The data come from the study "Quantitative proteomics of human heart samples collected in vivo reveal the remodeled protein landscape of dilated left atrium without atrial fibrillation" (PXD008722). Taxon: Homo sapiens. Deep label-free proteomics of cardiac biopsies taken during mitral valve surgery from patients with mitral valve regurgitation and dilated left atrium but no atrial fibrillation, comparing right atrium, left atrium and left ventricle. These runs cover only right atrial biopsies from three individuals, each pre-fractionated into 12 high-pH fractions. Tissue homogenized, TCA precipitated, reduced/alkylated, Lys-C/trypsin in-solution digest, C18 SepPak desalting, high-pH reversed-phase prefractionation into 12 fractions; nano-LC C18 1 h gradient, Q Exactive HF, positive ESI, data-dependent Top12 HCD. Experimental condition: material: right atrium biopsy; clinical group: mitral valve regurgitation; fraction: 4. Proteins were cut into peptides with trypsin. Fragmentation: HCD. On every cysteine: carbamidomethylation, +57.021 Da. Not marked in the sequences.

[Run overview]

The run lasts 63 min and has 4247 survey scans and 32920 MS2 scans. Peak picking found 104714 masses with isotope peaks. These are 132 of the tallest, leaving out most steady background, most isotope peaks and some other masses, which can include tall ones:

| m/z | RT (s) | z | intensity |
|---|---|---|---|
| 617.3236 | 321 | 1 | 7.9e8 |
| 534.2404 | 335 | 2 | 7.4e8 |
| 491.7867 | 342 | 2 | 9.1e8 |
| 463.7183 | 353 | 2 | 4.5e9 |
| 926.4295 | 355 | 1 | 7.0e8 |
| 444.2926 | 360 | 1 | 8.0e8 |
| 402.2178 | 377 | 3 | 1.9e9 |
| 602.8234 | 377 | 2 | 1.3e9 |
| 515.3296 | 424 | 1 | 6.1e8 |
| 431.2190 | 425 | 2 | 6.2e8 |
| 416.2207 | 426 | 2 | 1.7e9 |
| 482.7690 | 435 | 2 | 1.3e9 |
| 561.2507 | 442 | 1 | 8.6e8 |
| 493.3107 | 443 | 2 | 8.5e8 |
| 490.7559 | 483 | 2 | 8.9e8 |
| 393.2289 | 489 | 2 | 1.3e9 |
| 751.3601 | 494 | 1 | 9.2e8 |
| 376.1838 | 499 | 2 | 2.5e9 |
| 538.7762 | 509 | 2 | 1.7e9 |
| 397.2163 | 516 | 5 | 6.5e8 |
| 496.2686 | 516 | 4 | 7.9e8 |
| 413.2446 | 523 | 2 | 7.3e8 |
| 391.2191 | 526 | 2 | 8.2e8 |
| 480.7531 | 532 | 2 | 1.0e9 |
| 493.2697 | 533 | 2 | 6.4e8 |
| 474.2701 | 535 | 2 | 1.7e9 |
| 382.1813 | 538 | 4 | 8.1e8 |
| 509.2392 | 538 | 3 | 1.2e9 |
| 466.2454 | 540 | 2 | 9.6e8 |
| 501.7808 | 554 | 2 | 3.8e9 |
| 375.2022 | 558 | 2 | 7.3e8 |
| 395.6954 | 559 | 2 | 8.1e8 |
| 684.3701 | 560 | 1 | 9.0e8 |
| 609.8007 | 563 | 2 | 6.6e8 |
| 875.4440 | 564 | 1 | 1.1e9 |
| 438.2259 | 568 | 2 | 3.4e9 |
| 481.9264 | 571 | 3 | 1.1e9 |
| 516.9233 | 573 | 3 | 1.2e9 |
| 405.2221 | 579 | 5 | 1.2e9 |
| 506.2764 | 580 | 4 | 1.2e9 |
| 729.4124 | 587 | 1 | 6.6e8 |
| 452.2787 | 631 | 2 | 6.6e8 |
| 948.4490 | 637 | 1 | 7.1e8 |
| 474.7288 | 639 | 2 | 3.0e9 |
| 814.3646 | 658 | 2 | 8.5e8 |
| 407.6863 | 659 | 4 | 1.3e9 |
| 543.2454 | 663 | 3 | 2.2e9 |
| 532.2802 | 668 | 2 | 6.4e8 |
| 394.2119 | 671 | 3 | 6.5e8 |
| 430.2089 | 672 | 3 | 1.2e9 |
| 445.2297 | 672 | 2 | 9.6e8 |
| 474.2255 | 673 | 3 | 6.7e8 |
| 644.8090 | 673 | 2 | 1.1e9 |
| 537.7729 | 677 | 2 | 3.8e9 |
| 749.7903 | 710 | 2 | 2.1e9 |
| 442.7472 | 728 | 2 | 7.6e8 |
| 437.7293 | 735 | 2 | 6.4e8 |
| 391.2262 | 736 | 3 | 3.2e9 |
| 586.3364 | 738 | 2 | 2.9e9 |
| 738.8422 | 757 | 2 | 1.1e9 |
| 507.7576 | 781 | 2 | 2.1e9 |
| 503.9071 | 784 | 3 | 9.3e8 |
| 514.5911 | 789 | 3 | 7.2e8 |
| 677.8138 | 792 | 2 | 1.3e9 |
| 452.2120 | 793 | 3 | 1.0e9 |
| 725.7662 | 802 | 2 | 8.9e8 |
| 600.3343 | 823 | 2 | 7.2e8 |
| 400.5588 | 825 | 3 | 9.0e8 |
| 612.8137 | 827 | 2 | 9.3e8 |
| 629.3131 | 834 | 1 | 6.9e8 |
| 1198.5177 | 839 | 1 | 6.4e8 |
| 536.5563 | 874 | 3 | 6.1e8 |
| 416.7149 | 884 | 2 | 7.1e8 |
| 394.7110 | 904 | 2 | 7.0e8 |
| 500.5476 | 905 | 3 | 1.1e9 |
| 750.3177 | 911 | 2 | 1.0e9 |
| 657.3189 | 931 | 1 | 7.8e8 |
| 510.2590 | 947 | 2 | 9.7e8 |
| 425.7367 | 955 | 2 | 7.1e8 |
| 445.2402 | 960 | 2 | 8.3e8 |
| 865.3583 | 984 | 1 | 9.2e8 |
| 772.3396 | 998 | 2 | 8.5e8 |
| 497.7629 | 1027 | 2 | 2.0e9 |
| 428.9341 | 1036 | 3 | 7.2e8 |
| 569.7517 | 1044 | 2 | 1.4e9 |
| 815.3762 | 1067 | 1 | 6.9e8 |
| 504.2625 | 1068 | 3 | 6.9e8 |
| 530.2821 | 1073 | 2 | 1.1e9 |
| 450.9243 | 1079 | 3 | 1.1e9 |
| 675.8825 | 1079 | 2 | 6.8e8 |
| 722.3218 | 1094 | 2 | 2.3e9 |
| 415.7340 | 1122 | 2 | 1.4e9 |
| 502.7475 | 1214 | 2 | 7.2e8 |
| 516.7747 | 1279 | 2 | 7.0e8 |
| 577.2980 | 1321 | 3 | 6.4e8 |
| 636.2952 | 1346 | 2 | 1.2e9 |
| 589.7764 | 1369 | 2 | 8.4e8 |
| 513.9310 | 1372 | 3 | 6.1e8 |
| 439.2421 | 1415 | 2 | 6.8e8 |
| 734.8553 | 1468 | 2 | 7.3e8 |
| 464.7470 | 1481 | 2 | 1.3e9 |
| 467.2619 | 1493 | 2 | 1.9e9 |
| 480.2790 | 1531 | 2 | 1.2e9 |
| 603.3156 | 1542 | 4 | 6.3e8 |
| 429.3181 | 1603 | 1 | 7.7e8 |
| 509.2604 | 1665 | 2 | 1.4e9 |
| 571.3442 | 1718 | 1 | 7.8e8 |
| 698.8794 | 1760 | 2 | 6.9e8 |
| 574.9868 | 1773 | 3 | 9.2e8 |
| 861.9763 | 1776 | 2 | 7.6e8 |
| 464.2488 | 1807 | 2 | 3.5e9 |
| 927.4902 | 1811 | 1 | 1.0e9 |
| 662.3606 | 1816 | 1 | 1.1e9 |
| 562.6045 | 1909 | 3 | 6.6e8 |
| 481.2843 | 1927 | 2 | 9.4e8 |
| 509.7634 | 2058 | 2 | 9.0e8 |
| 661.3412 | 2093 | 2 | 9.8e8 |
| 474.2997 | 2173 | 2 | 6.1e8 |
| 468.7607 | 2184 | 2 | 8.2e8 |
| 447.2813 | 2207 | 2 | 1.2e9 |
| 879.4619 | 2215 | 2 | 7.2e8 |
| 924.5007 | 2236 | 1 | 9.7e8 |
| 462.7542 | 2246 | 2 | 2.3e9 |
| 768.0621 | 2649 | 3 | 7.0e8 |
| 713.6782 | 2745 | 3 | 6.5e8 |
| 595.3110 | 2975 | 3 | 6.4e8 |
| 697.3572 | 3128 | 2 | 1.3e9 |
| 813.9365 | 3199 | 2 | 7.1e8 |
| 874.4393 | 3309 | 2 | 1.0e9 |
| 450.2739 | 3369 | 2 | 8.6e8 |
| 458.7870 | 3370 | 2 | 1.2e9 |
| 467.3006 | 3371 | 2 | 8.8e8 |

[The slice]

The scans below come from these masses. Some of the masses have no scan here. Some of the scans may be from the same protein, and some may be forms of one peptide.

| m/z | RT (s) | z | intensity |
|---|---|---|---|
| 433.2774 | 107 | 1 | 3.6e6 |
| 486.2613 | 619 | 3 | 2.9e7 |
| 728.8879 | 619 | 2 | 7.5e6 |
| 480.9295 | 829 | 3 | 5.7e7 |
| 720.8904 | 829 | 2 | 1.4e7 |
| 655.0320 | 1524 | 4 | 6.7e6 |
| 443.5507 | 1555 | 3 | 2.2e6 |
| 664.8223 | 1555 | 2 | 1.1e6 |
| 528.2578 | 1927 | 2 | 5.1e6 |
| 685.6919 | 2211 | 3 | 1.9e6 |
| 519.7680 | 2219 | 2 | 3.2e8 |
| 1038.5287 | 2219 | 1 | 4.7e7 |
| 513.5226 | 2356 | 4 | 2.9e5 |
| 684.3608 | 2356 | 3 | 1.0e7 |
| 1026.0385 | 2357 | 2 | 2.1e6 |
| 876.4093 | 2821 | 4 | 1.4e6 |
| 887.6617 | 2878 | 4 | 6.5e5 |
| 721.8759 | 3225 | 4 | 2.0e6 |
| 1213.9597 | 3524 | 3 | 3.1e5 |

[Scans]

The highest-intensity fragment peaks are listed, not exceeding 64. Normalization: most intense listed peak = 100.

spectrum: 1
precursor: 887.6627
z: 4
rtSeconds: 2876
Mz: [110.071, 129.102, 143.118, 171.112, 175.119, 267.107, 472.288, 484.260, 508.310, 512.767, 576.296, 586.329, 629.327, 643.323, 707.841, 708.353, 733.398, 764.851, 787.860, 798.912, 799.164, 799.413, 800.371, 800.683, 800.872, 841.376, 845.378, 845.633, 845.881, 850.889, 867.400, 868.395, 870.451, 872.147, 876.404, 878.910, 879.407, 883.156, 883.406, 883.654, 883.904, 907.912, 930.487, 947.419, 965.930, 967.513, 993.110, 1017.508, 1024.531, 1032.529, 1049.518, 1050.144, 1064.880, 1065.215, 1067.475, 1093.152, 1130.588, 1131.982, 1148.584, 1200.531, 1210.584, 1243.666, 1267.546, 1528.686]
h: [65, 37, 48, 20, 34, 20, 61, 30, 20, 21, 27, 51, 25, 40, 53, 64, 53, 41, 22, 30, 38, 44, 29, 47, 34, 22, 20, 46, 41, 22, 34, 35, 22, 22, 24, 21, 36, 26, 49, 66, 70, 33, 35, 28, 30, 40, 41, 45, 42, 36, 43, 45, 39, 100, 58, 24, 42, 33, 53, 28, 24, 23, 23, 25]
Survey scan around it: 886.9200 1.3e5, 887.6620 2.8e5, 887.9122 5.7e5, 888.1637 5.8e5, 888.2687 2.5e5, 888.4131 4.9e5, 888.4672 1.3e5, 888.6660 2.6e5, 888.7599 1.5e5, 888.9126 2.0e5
Candidate: GLTEGLHGFHVHEFGDNTAGCTS(+27.99)AGPHFNPLSR
Chance of being right: 85%
Could also be: something else, probability 15%
Peak labels:
110.071 imm(H)
143.118 a2+
171.112 b2+
175.119 y1+
267.107 internal HE
472.288 y4+
484.260 y8++
512.767 y9++
586.329 y5+
643.323 b12++
707.841 b13++
733.398 y6+
764.851 y14++
800.371 y15++
800.683 y22+++
800.872 b15-H2O++
850.889 y16++
867.400 b16++
870.451 y7+
879.407 y24+++
883.156 precursor-H2O++++
883.406 precursor-NH3++++
883.654 precursor-NH3++++ 13C
883.904 precursor-NH3++++ 13C2
907.912 y17++
947.419 y26+++
965.930 b18-H2O++
967.513 y8+
993.110 y27+++
1024.531 y9+
1049.518 b10+
1067.475 y20++
1130.588 b11-H2O+
1131.982 y21++
1148.584 b11+
1200.531 y22++
1210.584 y11+
1528.686 y14+

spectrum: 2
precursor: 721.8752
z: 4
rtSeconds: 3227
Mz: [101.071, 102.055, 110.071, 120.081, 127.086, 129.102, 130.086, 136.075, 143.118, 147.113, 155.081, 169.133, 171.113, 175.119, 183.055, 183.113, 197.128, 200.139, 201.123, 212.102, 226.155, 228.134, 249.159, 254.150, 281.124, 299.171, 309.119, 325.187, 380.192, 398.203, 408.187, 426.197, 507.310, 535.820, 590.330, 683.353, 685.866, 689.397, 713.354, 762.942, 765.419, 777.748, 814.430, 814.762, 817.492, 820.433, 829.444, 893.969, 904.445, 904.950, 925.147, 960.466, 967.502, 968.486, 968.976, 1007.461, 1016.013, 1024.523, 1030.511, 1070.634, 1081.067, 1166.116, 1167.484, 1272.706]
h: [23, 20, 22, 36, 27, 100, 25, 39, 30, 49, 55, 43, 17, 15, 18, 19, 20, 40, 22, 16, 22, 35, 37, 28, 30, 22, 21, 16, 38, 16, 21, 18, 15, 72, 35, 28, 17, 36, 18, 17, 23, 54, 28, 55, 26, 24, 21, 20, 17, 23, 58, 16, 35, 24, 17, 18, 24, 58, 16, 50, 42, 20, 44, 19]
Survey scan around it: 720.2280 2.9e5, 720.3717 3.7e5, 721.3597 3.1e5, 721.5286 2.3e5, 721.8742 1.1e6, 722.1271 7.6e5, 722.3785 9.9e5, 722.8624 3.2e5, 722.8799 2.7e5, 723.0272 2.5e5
Candidate: GDGPVQGIINFEQKESN(+0.98)GPVKVWGSIK
Chance of being right: 95%
Peak labels:
101.071 imm(Q)
102.055 imm(E)
120.081 imm(F)
127.086 internal GP-CO
129.102 y1-H2O+
130.086 y1-NH3+
143.118 internal GI-CO
147.113 y1+
155.081 internal GP
169.133 internal PV-CO
171.113 internal GI
183.113 internal SI-H2O
197.128 internal PV
200.139 internal VQ-CO
201.123 internal SI
228.134 internal VQ
254.150 internal GPV
299.171 internal QGI
309.119 b4-H2O+
325.187 internal PVQ
398.203 a5+
408.187 b5-H2O+
426.197 b5+
507.310 y9++
535.820 y10++
590.330 y5+
683.353 y18+++
689.397 y6+
765.419 y14++
777.748 y21+++
817.492 y7+
820.433 y22+++
829.444 y15++
893.969 y16++
967.502 y17++
1016.013 y18-NH3++
1024.523 y18++
1070.634 y10+
1081.067 y19++
1166.116 y21++

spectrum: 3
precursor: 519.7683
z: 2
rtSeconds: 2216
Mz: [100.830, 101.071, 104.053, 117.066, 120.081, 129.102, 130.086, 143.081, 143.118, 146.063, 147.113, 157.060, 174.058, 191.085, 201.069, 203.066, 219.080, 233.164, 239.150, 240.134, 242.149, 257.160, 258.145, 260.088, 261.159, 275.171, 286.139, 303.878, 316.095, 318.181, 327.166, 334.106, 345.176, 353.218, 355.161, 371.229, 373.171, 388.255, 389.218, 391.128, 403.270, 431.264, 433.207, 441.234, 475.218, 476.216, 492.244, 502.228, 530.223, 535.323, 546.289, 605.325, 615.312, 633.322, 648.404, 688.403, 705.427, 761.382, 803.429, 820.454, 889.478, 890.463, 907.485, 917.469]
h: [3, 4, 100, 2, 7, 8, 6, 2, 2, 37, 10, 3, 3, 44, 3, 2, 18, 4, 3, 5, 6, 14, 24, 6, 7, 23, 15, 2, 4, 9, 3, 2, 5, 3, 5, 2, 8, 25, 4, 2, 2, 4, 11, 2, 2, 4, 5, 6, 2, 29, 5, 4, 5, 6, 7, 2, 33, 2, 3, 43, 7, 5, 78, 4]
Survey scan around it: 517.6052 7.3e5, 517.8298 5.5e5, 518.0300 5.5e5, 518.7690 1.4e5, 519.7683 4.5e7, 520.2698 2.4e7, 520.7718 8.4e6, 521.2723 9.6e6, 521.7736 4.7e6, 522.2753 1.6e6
Candidate: MSDGLFLQK
Chance of being right: 99%
Peak labels:
101.071 imm(Q)
104.053 imm(M)
120.081 imm(F)
129.102 y1-H2O+
130.086 y1-NH3+
147.113 y1+
191.085 a2+
201.069 b2-H2O+
203.066 internal SD
219.080 b2+
233.164 internal LF-CO
242.149 internal LQ
257.160 y2-H2O+
258.145 y2-NH3+
260.088 internal SDG
261.159 internal LF
275.171 y2+
286.139 internal DGL
316.095 b3-H2O+
318.181 internal GLF
334.106 b3+
353.218 y6++
371.229 y3-NH3+
373.171 internal SDGL
388.255 y3+
389.218 internal FLQ
391.128 b4+
431.264 internal GLFL
433.207 internal DGLF
535.323 y4+
648.404 y5+
688.403 y6-NH3+
705.427 y6+
803.429 y7-NH3+
820.454 y7+
889.478 y8-H2O+
890.463 y8-NH3+
907.485 y8+

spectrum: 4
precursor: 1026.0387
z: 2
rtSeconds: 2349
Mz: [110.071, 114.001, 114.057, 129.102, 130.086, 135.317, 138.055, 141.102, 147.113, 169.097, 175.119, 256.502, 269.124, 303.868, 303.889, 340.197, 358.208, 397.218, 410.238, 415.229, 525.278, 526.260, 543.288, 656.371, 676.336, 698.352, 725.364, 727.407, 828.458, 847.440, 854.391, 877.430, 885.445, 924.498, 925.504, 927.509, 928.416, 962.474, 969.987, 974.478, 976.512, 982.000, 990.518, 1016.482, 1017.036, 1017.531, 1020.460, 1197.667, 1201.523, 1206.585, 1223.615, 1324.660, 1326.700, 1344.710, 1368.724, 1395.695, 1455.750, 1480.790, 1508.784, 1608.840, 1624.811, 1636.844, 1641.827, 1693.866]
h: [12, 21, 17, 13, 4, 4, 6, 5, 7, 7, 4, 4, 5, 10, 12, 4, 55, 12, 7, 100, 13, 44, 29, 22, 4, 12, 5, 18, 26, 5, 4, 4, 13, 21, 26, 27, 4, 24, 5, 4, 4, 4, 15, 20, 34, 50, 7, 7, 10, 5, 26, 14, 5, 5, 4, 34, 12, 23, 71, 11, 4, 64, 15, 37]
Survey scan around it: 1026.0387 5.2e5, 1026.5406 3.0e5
Candidate: APIQWEERNVTAIQGPGGK
Chance of being right: 99%
Peak labels:
129.102 y1-H2O+
130.086 y1-NH3+
141.102 a2+
147.113 y1+
169.097 b2+
269.124 internal GPGG
340.197 y4-H2O+
358.208 y4+
410.238 b4+
415.229 y5+
525.278 internal PIQW
526.260 y6-NH3+
543.288 y6+
656.371 y7+
698.352 b12++
725.364 b6+
727.407 y8+
828.458 y9+
847.440 b15++
885.445 y16++
982.000 y18-NH3++
990.518 y18++
1017.036 precursor-H2O++
1017.531 precursor-NH3++
1197.667 y12+
1206.585 b10-NH3+
1223.615 b10+
1324.660 b11+
1326.700 y13+
1395.695 b12+
1455.750 y14+
1480.790 a13+
1508.784 b13+
1608.840 a14+
1624.811 y15-NH3+
1636.844 b14+
1641.827 y15+
1693.866 b15+

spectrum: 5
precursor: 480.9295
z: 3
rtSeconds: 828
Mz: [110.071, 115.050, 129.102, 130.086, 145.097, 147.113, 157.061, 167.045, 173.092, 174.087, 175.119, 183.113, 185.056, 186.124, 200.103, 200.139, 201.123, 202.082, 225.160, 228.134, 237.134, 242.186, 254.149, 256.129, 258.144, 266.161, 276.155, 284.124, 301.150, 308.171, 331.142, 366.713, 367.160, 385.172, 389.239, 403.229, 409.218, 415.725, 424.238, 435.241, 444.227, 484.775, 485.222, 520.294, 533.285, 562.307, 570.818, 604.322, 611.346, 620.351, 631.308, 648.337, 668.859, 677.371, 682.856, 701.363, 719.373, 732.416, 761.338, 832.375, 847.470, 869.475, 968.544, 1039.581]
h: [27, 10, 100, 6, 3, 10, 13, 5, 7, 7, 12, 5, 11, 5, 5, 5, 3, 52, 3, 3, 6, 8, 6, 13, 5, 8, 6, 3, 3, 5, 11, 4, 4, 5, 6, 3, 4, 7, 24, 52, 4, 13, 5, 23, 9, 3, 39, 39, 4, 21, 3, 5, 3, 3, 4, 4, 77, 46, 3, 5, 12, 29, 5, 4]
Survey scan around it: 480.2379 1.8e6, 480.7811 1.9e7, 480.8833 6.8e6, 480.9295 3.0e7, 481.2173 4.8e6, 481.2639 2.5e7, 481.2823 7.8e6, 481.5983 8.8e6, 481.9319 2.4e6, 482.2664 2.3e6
Candidate: SNVTAVHKANIMR
Chance of being right: 99%
Peak labels:
110.071 imm(H)
145.097 internal TA-CO
173.092 internal TA
174.087 a2+
175.119 y1+
183.113 internal VT-H2O
185.056 b2-NH3+
200.139 internal KA
201.123 internal VT
202.082 b2+
228.134 internal NI
237.134 internal VH
266.161 internal HK
284.124 b3-NH3+
301.150 b3+
308.171 internal AVH
366.713 y6++
385.172 b4-NH3+
409.218 internal TAVH
435.241 y7++
484.775 y8++
520.294 y9++
533.285 y4+
562.307 y10-NH3++
570.818 y10++
604.322 y5+
611.346 y11-H2O++
620.351 y11++
668.859 y12-NH3++
677.371 y12++
732.416 y6+
869.475 y7+
968.544 y8+
1039.581 y9+

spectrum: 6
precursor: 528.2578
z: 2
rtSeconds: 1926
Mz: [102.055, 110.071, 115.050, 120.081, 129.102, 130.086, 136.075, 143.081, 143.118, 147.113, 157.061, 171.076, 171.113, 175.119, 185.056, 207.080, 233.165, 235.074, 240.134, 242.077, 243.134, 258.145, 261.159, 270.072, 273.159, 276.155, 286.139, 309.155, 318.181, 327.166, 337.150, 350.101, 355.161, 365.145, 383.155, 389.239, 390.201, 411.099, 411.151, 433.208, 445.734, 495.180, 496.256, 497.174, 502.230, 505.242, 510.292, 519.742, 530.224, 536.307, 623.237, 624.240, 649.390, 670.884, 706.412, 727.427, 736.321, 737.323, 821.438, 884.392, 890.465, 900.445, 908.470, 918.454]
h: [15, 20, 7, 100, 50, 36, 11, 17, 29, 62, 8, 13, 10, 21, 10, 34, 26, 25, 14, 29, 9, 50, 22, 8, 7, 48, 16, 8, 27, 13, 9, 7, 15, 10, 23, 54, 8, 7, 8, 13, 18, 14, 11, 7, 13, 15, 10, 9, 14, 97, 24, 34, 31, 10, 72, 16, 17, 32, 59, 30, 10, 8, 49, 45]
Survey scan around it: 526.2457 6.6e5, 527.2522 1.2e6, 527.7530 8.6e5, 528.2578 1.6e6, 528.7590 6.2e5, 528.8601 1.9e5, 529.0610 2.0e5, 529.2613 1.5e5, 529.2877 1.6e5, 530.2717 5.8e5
Candidate: M(+15.99)SDGLFLQ(+0.98)K
Chance of being right: 99%
Peak labels:
120.081 imm(F)
129.102 y1-H2O+
130.086 y1-NH3+
143.118 internal GL-CO
147.113 y1+
171.076 b2-CH4SO+
171.113 internal GL
207.080 a2+
233.165 internal LF-CO
235.074 b2+
243.134 internal LQ(+0.98)
258.145 y2-H2O+
261.159 internal LF
276.155 y2+
286.139 internal DGL
318.181 internal GLF
350.101 b3+
389.239 y3+
390.201 internal FLQ(+0.98)
433.208 internal DGLF
445.734 y8-H2O++
496.256 precursor-CH4SO++
519.742 precursor-NH3++
536.307 y4+
649.390 y5+
706.412 y6+
821.438 y7+
890.465 y8-H2O+
908.470 y8+

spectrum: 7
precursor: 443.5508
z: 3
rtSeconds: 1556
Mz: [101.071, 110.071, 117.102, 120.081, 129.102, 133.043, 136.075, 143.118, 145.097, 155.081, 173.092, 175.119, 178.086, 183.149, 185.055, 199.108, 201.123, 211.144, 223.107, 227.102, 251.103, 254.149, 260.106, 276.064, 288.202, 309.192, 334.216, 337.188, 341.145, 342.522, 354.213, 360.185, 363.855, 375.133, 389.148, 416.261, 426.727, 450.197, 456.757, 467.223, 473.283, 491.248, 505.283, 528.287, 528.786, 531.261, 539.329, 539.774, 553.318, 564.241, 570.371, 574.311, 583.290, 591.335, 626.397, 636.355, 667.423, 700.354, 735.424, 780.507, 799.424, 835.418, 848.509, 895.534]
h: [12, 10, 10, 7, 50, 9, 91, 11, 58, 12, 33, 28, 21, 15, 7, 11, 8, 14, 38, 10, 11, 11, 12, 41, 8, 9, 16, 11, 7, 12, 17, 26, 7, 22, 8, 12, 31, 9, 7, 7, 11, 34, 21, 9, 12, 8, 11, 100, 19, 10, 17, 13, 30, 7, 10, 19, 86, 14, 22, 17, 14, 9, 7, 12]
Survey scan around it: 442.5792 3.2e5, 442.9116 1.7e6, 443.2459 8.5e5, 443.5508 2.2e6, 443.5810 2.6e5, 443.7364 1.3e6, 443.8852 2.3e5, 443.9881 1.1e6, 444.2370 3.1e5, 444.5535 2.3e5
Candidate: YSPENFPYRR
Chance of being right: 99%
Peak labels:
120.081 imm(F)
136.075 imm(Y)
175.119 y1+
223.107 a2+
251.103 b2+
341.145 internal PEN
360.185 y8+++
426.727 y6++
491.248 y7++
531.261 y8-NH3++
539.774 y8++
574.311 y4-NH3+
583.290 y9++
591.335 y4+
835.418 y6-NH3+
Probably mixed in: TAVCDIPPRGLK [z=3] - b2+ 173.092, y5+ 570.371, y6+ 667.423, y7+ 780.507, y8+ 895.534

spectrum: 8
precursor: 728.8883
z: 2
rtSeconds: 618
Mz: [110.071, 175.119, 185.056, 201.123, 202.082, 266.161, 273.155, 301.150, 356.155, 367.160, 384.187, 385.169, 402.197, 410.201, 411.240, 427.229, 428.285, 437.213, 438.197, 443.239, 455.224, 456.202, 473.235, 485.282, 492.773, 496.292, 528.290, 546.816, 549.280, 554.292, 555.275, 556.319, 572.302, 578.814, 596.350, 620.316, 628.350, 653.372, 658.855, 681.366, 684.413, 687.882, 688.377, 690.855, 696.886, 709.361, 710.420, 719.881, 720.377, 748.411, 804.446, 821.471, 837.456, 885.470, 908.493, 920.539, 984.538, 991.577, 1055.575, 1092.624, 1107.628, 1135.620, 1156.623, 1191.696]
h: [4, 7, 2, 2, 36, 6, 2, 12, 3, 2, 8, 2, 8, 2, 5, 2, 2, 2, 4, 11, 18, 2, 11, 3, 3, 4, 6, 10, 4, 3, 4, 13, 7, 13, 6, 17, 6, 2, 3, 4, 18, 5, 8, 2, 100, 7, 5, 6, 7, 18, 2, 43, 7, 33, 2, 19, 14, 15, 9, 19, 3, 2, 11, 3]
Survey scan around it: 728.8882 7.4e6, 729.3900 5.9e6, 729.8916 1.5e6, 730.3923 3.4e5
Against scan 5, the neutral mass is about 16.00 Da heavier. Shared peaks include scan 5's b2+, b3+ and y1+. Shifted by that mass, divided by the ion's charge: that scan's y4+ to 549.280, y5+ to 620.316, y6+ to 748.411, y7+ to 885.470, y7++ to 443.239.
Candidate: SNVTAVHKANIM(+15.99)R
Chance of being right: 99%
Peak labels:
110.071 imm(H)
175.119 y1+
185.056 b2-NH3+
201.123 internal VT
202.082 b2+
266.161 internal HK
273.155 a3+
301.150 b3+
384.187 b4-H2O+
385.169 b4-NH3+
402.197 b4+
411.240 y7-CH4SO++
443.239 y7++
455.224 b5-H2O+
473.235 b5+
485.282 y4-CH4SO+
492.773 y8++
496.292 y9-CH4SO++
528.290 y9++
546.816 y10-CH4SO++
549.280 y4+
554.292 b6-H2O+
555.275 b6-NH3+
556.319 y5-CH4SO+
572.302 b6+
578.814 y10++
596.350 y11-CH4SO++
620.316 y5+
628.350 y11++
681.366 a7+
684.413 y6-CH4SO+
696.886 precursor-CH4SO++
709.361 b7+
719.881 precursor-H2O++
720.377 precursor-NH3++
748.411 y6+
821.471 y7-CH4SO+
837.456 b8+
885.470 y7+
908.493 b9+
920.539 y8-CH4SO+
984.538 y8+
991.577 y9-CH4SO+
1055.575 y9+
1092.624 y10-CH4SO+
1107.628 a11+
1135.620 b11+
1156.623 y10+
1191.696 y11-CH4SO+

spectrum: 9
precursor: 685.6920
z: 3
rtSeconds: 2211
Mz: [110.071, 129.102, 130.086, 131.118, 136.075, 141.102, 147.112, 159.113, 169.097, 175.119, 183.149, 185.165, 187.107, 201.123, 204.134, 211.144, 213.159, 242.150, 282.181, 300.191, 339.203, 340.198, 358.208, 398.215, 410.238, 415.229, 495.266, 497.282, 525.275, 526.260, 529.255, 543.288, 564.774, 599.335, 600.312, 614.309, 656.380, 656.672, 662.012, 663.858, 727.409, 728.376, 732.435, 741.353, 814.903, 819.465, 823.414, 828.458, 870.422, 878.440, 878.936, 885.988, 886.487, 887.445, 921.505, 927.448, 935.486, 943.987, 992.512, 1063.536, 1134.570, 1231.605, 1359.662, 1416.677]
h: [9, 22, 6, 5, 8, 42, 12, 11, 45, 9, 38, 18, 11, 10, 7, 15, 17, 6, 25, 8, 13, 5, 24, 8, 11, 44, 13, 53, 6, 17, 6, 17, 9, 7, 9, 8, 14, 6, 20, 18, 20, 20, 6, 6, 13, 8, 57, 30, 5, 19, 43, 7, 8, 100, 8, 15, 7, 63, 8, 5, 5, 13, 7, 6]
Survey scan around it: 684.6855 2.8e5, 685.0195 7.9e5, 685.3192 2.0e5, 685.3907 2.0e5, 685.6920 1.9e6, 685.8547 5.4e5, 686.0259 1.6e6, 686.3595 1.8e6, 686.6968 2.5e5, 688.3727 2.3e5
Compared with scan 4, this peptide measures about 3.99 Da heavier. Recurring here: scan 4's b2+, b4+, y1+, y4+, y5+, y6+, y8+ and y9+. Moved by the same mass, divided by the ion's charge: that scan's y16++ to 887.445, y18++ to 992.512.
Candidate: APIQW(+3.99)EERNVTAIQGPGGK
Chance of being right: 90%
Peak labels:
129.102 y1-H2O+
130.086 y1-NH3+
141.102 a2+
147.112 y1+
169.097 b2+
183.149 internal PI-CO
187.107 y2-NH3+
201.123 internal VT
204.134 y2+
211.144 internal PI
242.150 internal IQ
282.181 b3+
339.203 internal PIQ
340.198 y4-H2O+
358.208 y4+
410.238 b4+
415.229 y5+
526.260 y6-NH3+
543.288 y6+
564.774 b9++
599.335 y12++
600.312 b5+
614.309 b10++
662.012 y18+++
663.858 y13++
727.409 y8+
728.376 y14++
814.903 y15-NH3++
823.414 y15++
828.458 y9+
878.440 y16-H2O++
878.936 y16-NH3++
887.445 y16++
943.987 y17++
992.512 y18++

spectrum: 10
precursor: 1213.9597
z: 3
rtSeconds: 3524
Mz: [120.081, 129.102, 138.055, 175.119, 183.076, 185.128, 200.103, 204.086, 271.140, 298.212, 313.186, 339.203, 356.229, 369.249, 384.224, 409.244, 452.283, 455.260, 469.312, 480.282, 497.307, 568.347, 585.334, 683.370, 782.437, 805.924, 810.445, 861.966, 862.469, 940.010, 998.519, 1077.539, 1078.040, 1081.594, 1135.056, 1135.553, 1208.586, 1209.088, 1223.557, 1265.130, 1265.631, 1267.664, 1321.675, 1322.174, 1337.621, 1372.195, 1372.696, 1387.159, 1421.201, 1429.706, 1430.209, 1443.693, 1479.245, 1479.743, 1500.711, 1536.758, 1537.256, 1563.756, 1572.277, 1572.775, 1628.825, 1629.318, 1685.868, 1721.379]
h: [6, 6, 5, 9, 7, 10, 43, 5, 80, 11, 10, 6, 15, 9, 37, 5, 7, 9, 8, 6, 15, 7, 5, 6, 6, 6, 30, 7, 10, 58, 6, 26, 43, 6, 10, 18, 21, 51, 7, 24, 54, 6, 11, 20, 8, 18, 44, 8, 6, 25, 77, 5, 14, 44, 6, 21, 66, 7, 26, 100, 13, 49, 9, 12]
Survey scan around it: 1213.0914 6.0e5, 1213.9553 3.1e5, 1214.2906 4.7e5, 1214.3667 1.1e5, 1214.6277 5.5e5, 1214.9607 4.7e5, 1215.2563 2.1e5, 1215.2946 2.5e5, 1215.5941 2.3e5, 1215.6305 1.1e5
Candidate: AQALLADVDTLLFDCDGVLWRGETAVPGAPEALR
Chance of being right: 99%
Peak labels:
120.081 imm(F)
175.119 y1+
183.076 b2-NH3+
185.128 internal AL
200.103 b2+
271.140 b3+
298.212 internal ALL
313.186 internal QAL
356.229 a4+
369.249 internal ALLA
384.224 b4+
455.260 y9++
469.312 a5+
480.282 b5-NH3+
497.307 b5+
568.347 b6+
585.334 y5+
683.370 b7+
782.437 b8+
810.445 y8+
861.966 y16++
862.469 y16++ 13C
940.010 y18++
998.519 b10+
1077.539 y20++
1078.040 y20++ 13C
1081.594 y11+
1135.056 y21++
1135.553 y21++ 13C
1208.586 y22++
1209.088 y22++ 13C
1265.130 y23++
1265.631 y23++ 13C
1267.664 y13+
1321.675 y24++
1322.174 y24++ 13C
1372.195 y25++
1372.696 y25++ 13C
1421.201 y26-NH3++
1429.706 y26++
1430.209 y26++ 13C
1479.245 y27++
1479.743 y27++ 13C
1536.758 y28++
1537.256 y28++ 13C
1563.756 y29-NH3++
1572.277 y29++
1628.825 y30++

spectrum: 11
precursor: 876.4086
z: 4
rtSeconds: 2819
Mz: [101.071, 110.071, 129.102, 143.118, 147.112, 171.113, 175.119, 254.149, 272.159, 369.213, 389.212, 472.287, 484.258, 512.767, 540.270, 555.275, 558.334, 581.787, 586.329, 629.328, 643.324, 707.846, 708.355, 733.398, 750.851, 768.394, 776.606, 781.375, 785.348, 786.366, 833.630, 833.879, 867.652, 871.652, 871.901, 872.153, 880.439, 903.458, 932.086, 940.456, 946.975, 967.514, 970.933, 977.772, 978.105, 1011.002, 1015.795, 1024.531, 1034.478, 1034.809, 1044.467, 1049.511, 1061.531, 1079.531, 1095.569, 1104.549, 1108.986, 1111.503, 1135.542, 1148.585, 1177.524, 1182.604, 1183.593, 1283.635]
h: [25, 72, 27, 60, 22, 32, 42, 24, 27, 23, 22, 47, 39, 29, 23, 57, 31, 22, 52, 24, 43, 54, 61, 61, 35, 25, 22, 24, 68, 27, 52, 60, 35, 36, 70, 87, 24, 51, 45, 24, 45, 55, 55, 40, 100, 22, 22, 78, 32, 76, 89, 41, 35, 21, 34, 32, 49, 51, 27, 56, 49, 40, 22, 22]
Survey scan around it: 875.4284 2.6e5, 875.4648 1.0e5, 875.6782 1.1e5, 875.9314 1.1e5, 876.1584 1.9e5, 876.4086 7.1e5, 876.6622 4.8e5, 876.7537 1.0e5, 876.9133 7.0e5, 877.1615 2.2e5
Compared with scan 1, the neutral mass is about 45.02 Da lighter. The peaks in common include that scan's y1+, y4+, y5+, y6+, y8+, y8++, y9+ and y9++. Moved by the same mass, divided by the ion's charge: scan 1's y27+++ to 978.105.
Candidate: GLTEGLHGFHVHEFGDN(-17.03)TAGCTSAGPHFNPLSR
Chance of being right: 70%
Could also be: something else, probability 30%
Peak labels:
110.071 imm(H)
143.118 a2+
171.113 b2+
175.119 y1+
254.149 b3-H2O+
272.159 b3+
472.287 y4+
484.258 y8++
512.767 y9++
540.270 b15+++
586.329 y5+
643.324 b12++
707.846 b13++
733.398 y6+
750.851 y14++
781.375 b14++
786.366 y15++
833.879 y31++++
871.901 precursor-H2O++++
872.153 precursor-NH3++++
967.514 y8+
978.105 y27+++
1015.795 y28+++
1024.531 y9+
1034.809 y29+++
1049.511 b10+
1095.569 y10+
1111.503 y31+++
1148.585 b11+
1182.604 y11+
1283.635 y12+

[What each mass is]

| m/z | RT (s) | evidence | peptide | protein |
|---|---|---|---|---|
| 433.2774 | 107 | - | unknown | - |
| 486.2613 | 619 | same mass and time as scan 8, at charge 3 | SNVTAVHKANIM(+15.99)R | IDH3A |
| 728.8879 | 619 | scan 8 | SNVTAVHKANIM(+15.99)R | IDH3A |
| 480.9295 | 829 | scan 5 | SNVTAVHKANIMR | IDH3A |
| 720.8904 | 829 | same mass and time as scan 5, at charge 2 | SNVTAVHKANIMR | IDH3A |
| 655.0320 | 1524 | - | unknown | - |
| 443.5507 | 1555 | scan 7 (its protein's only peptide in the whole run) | YSPENFPYRR | TBCEL (rests on one peptide) |
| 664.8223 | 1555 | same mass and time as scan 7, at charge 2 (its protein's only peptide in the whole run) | YSPENFPYRR | TBCEL (rests on one peptide) |
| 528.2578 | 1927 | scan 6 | M(+15.99)SDGLFLQ(+0.98)K | IDH3A |
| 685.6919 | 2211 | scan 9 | APIQW(+3.99)EERNVTAIQGPGGK | IDH3A |
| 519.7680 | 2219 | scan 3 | MSDGLFLQK | IDH3A |
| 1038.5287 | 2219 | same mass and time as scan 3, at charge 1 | MSDGLFLQK | IDH3A |
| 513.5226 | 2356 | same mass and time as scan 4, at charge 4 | APIQWEERNVTAIQGPGGK | IDH3A |
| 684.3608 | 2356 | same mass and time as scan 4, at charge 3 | APIQWEERNVTAIQGPGGK | IDH3A |
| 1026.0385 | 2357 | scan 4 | APIQWEERNVTAIQGPGGK | IDH3A |
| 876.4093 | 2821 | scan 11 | GLTEGLHGFHVHEFGDN(-17.03)TAGCTSAGPHFNPLSR (uncertain) | SOD1, if the peptide is right |
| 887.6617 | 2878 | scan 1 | GLTEGLHGFHVHEFGDNTAGCTS(+27.99)AGPHFNPLSR | SOD1 |
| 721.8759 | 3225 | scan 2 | GDGPVQGIINFEQKESN(+0.98)GPVKVWGSIK | SOD1 |
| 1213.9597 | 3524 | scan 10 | AQALLADVDTLLFDCDGVLWRGETAVPGAPEALR | PGP |

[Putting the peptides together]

- Scans 1 and 2: 2 peptides of Superoxide dismutase [Cu-Zn] (SOD1, P00441). These scans cover residues 11-70 of its 154 residues. Scan 11 may belong here too.
- Scans 3, 4, 5, 6, 8 and 9: 3 peptides of Isocitrate dehydrogenase [NAD] subunit alpha, mitochondrial (IDH3A, P50213). These scans cover residues 59-77 and 193-214 of its 366 residues.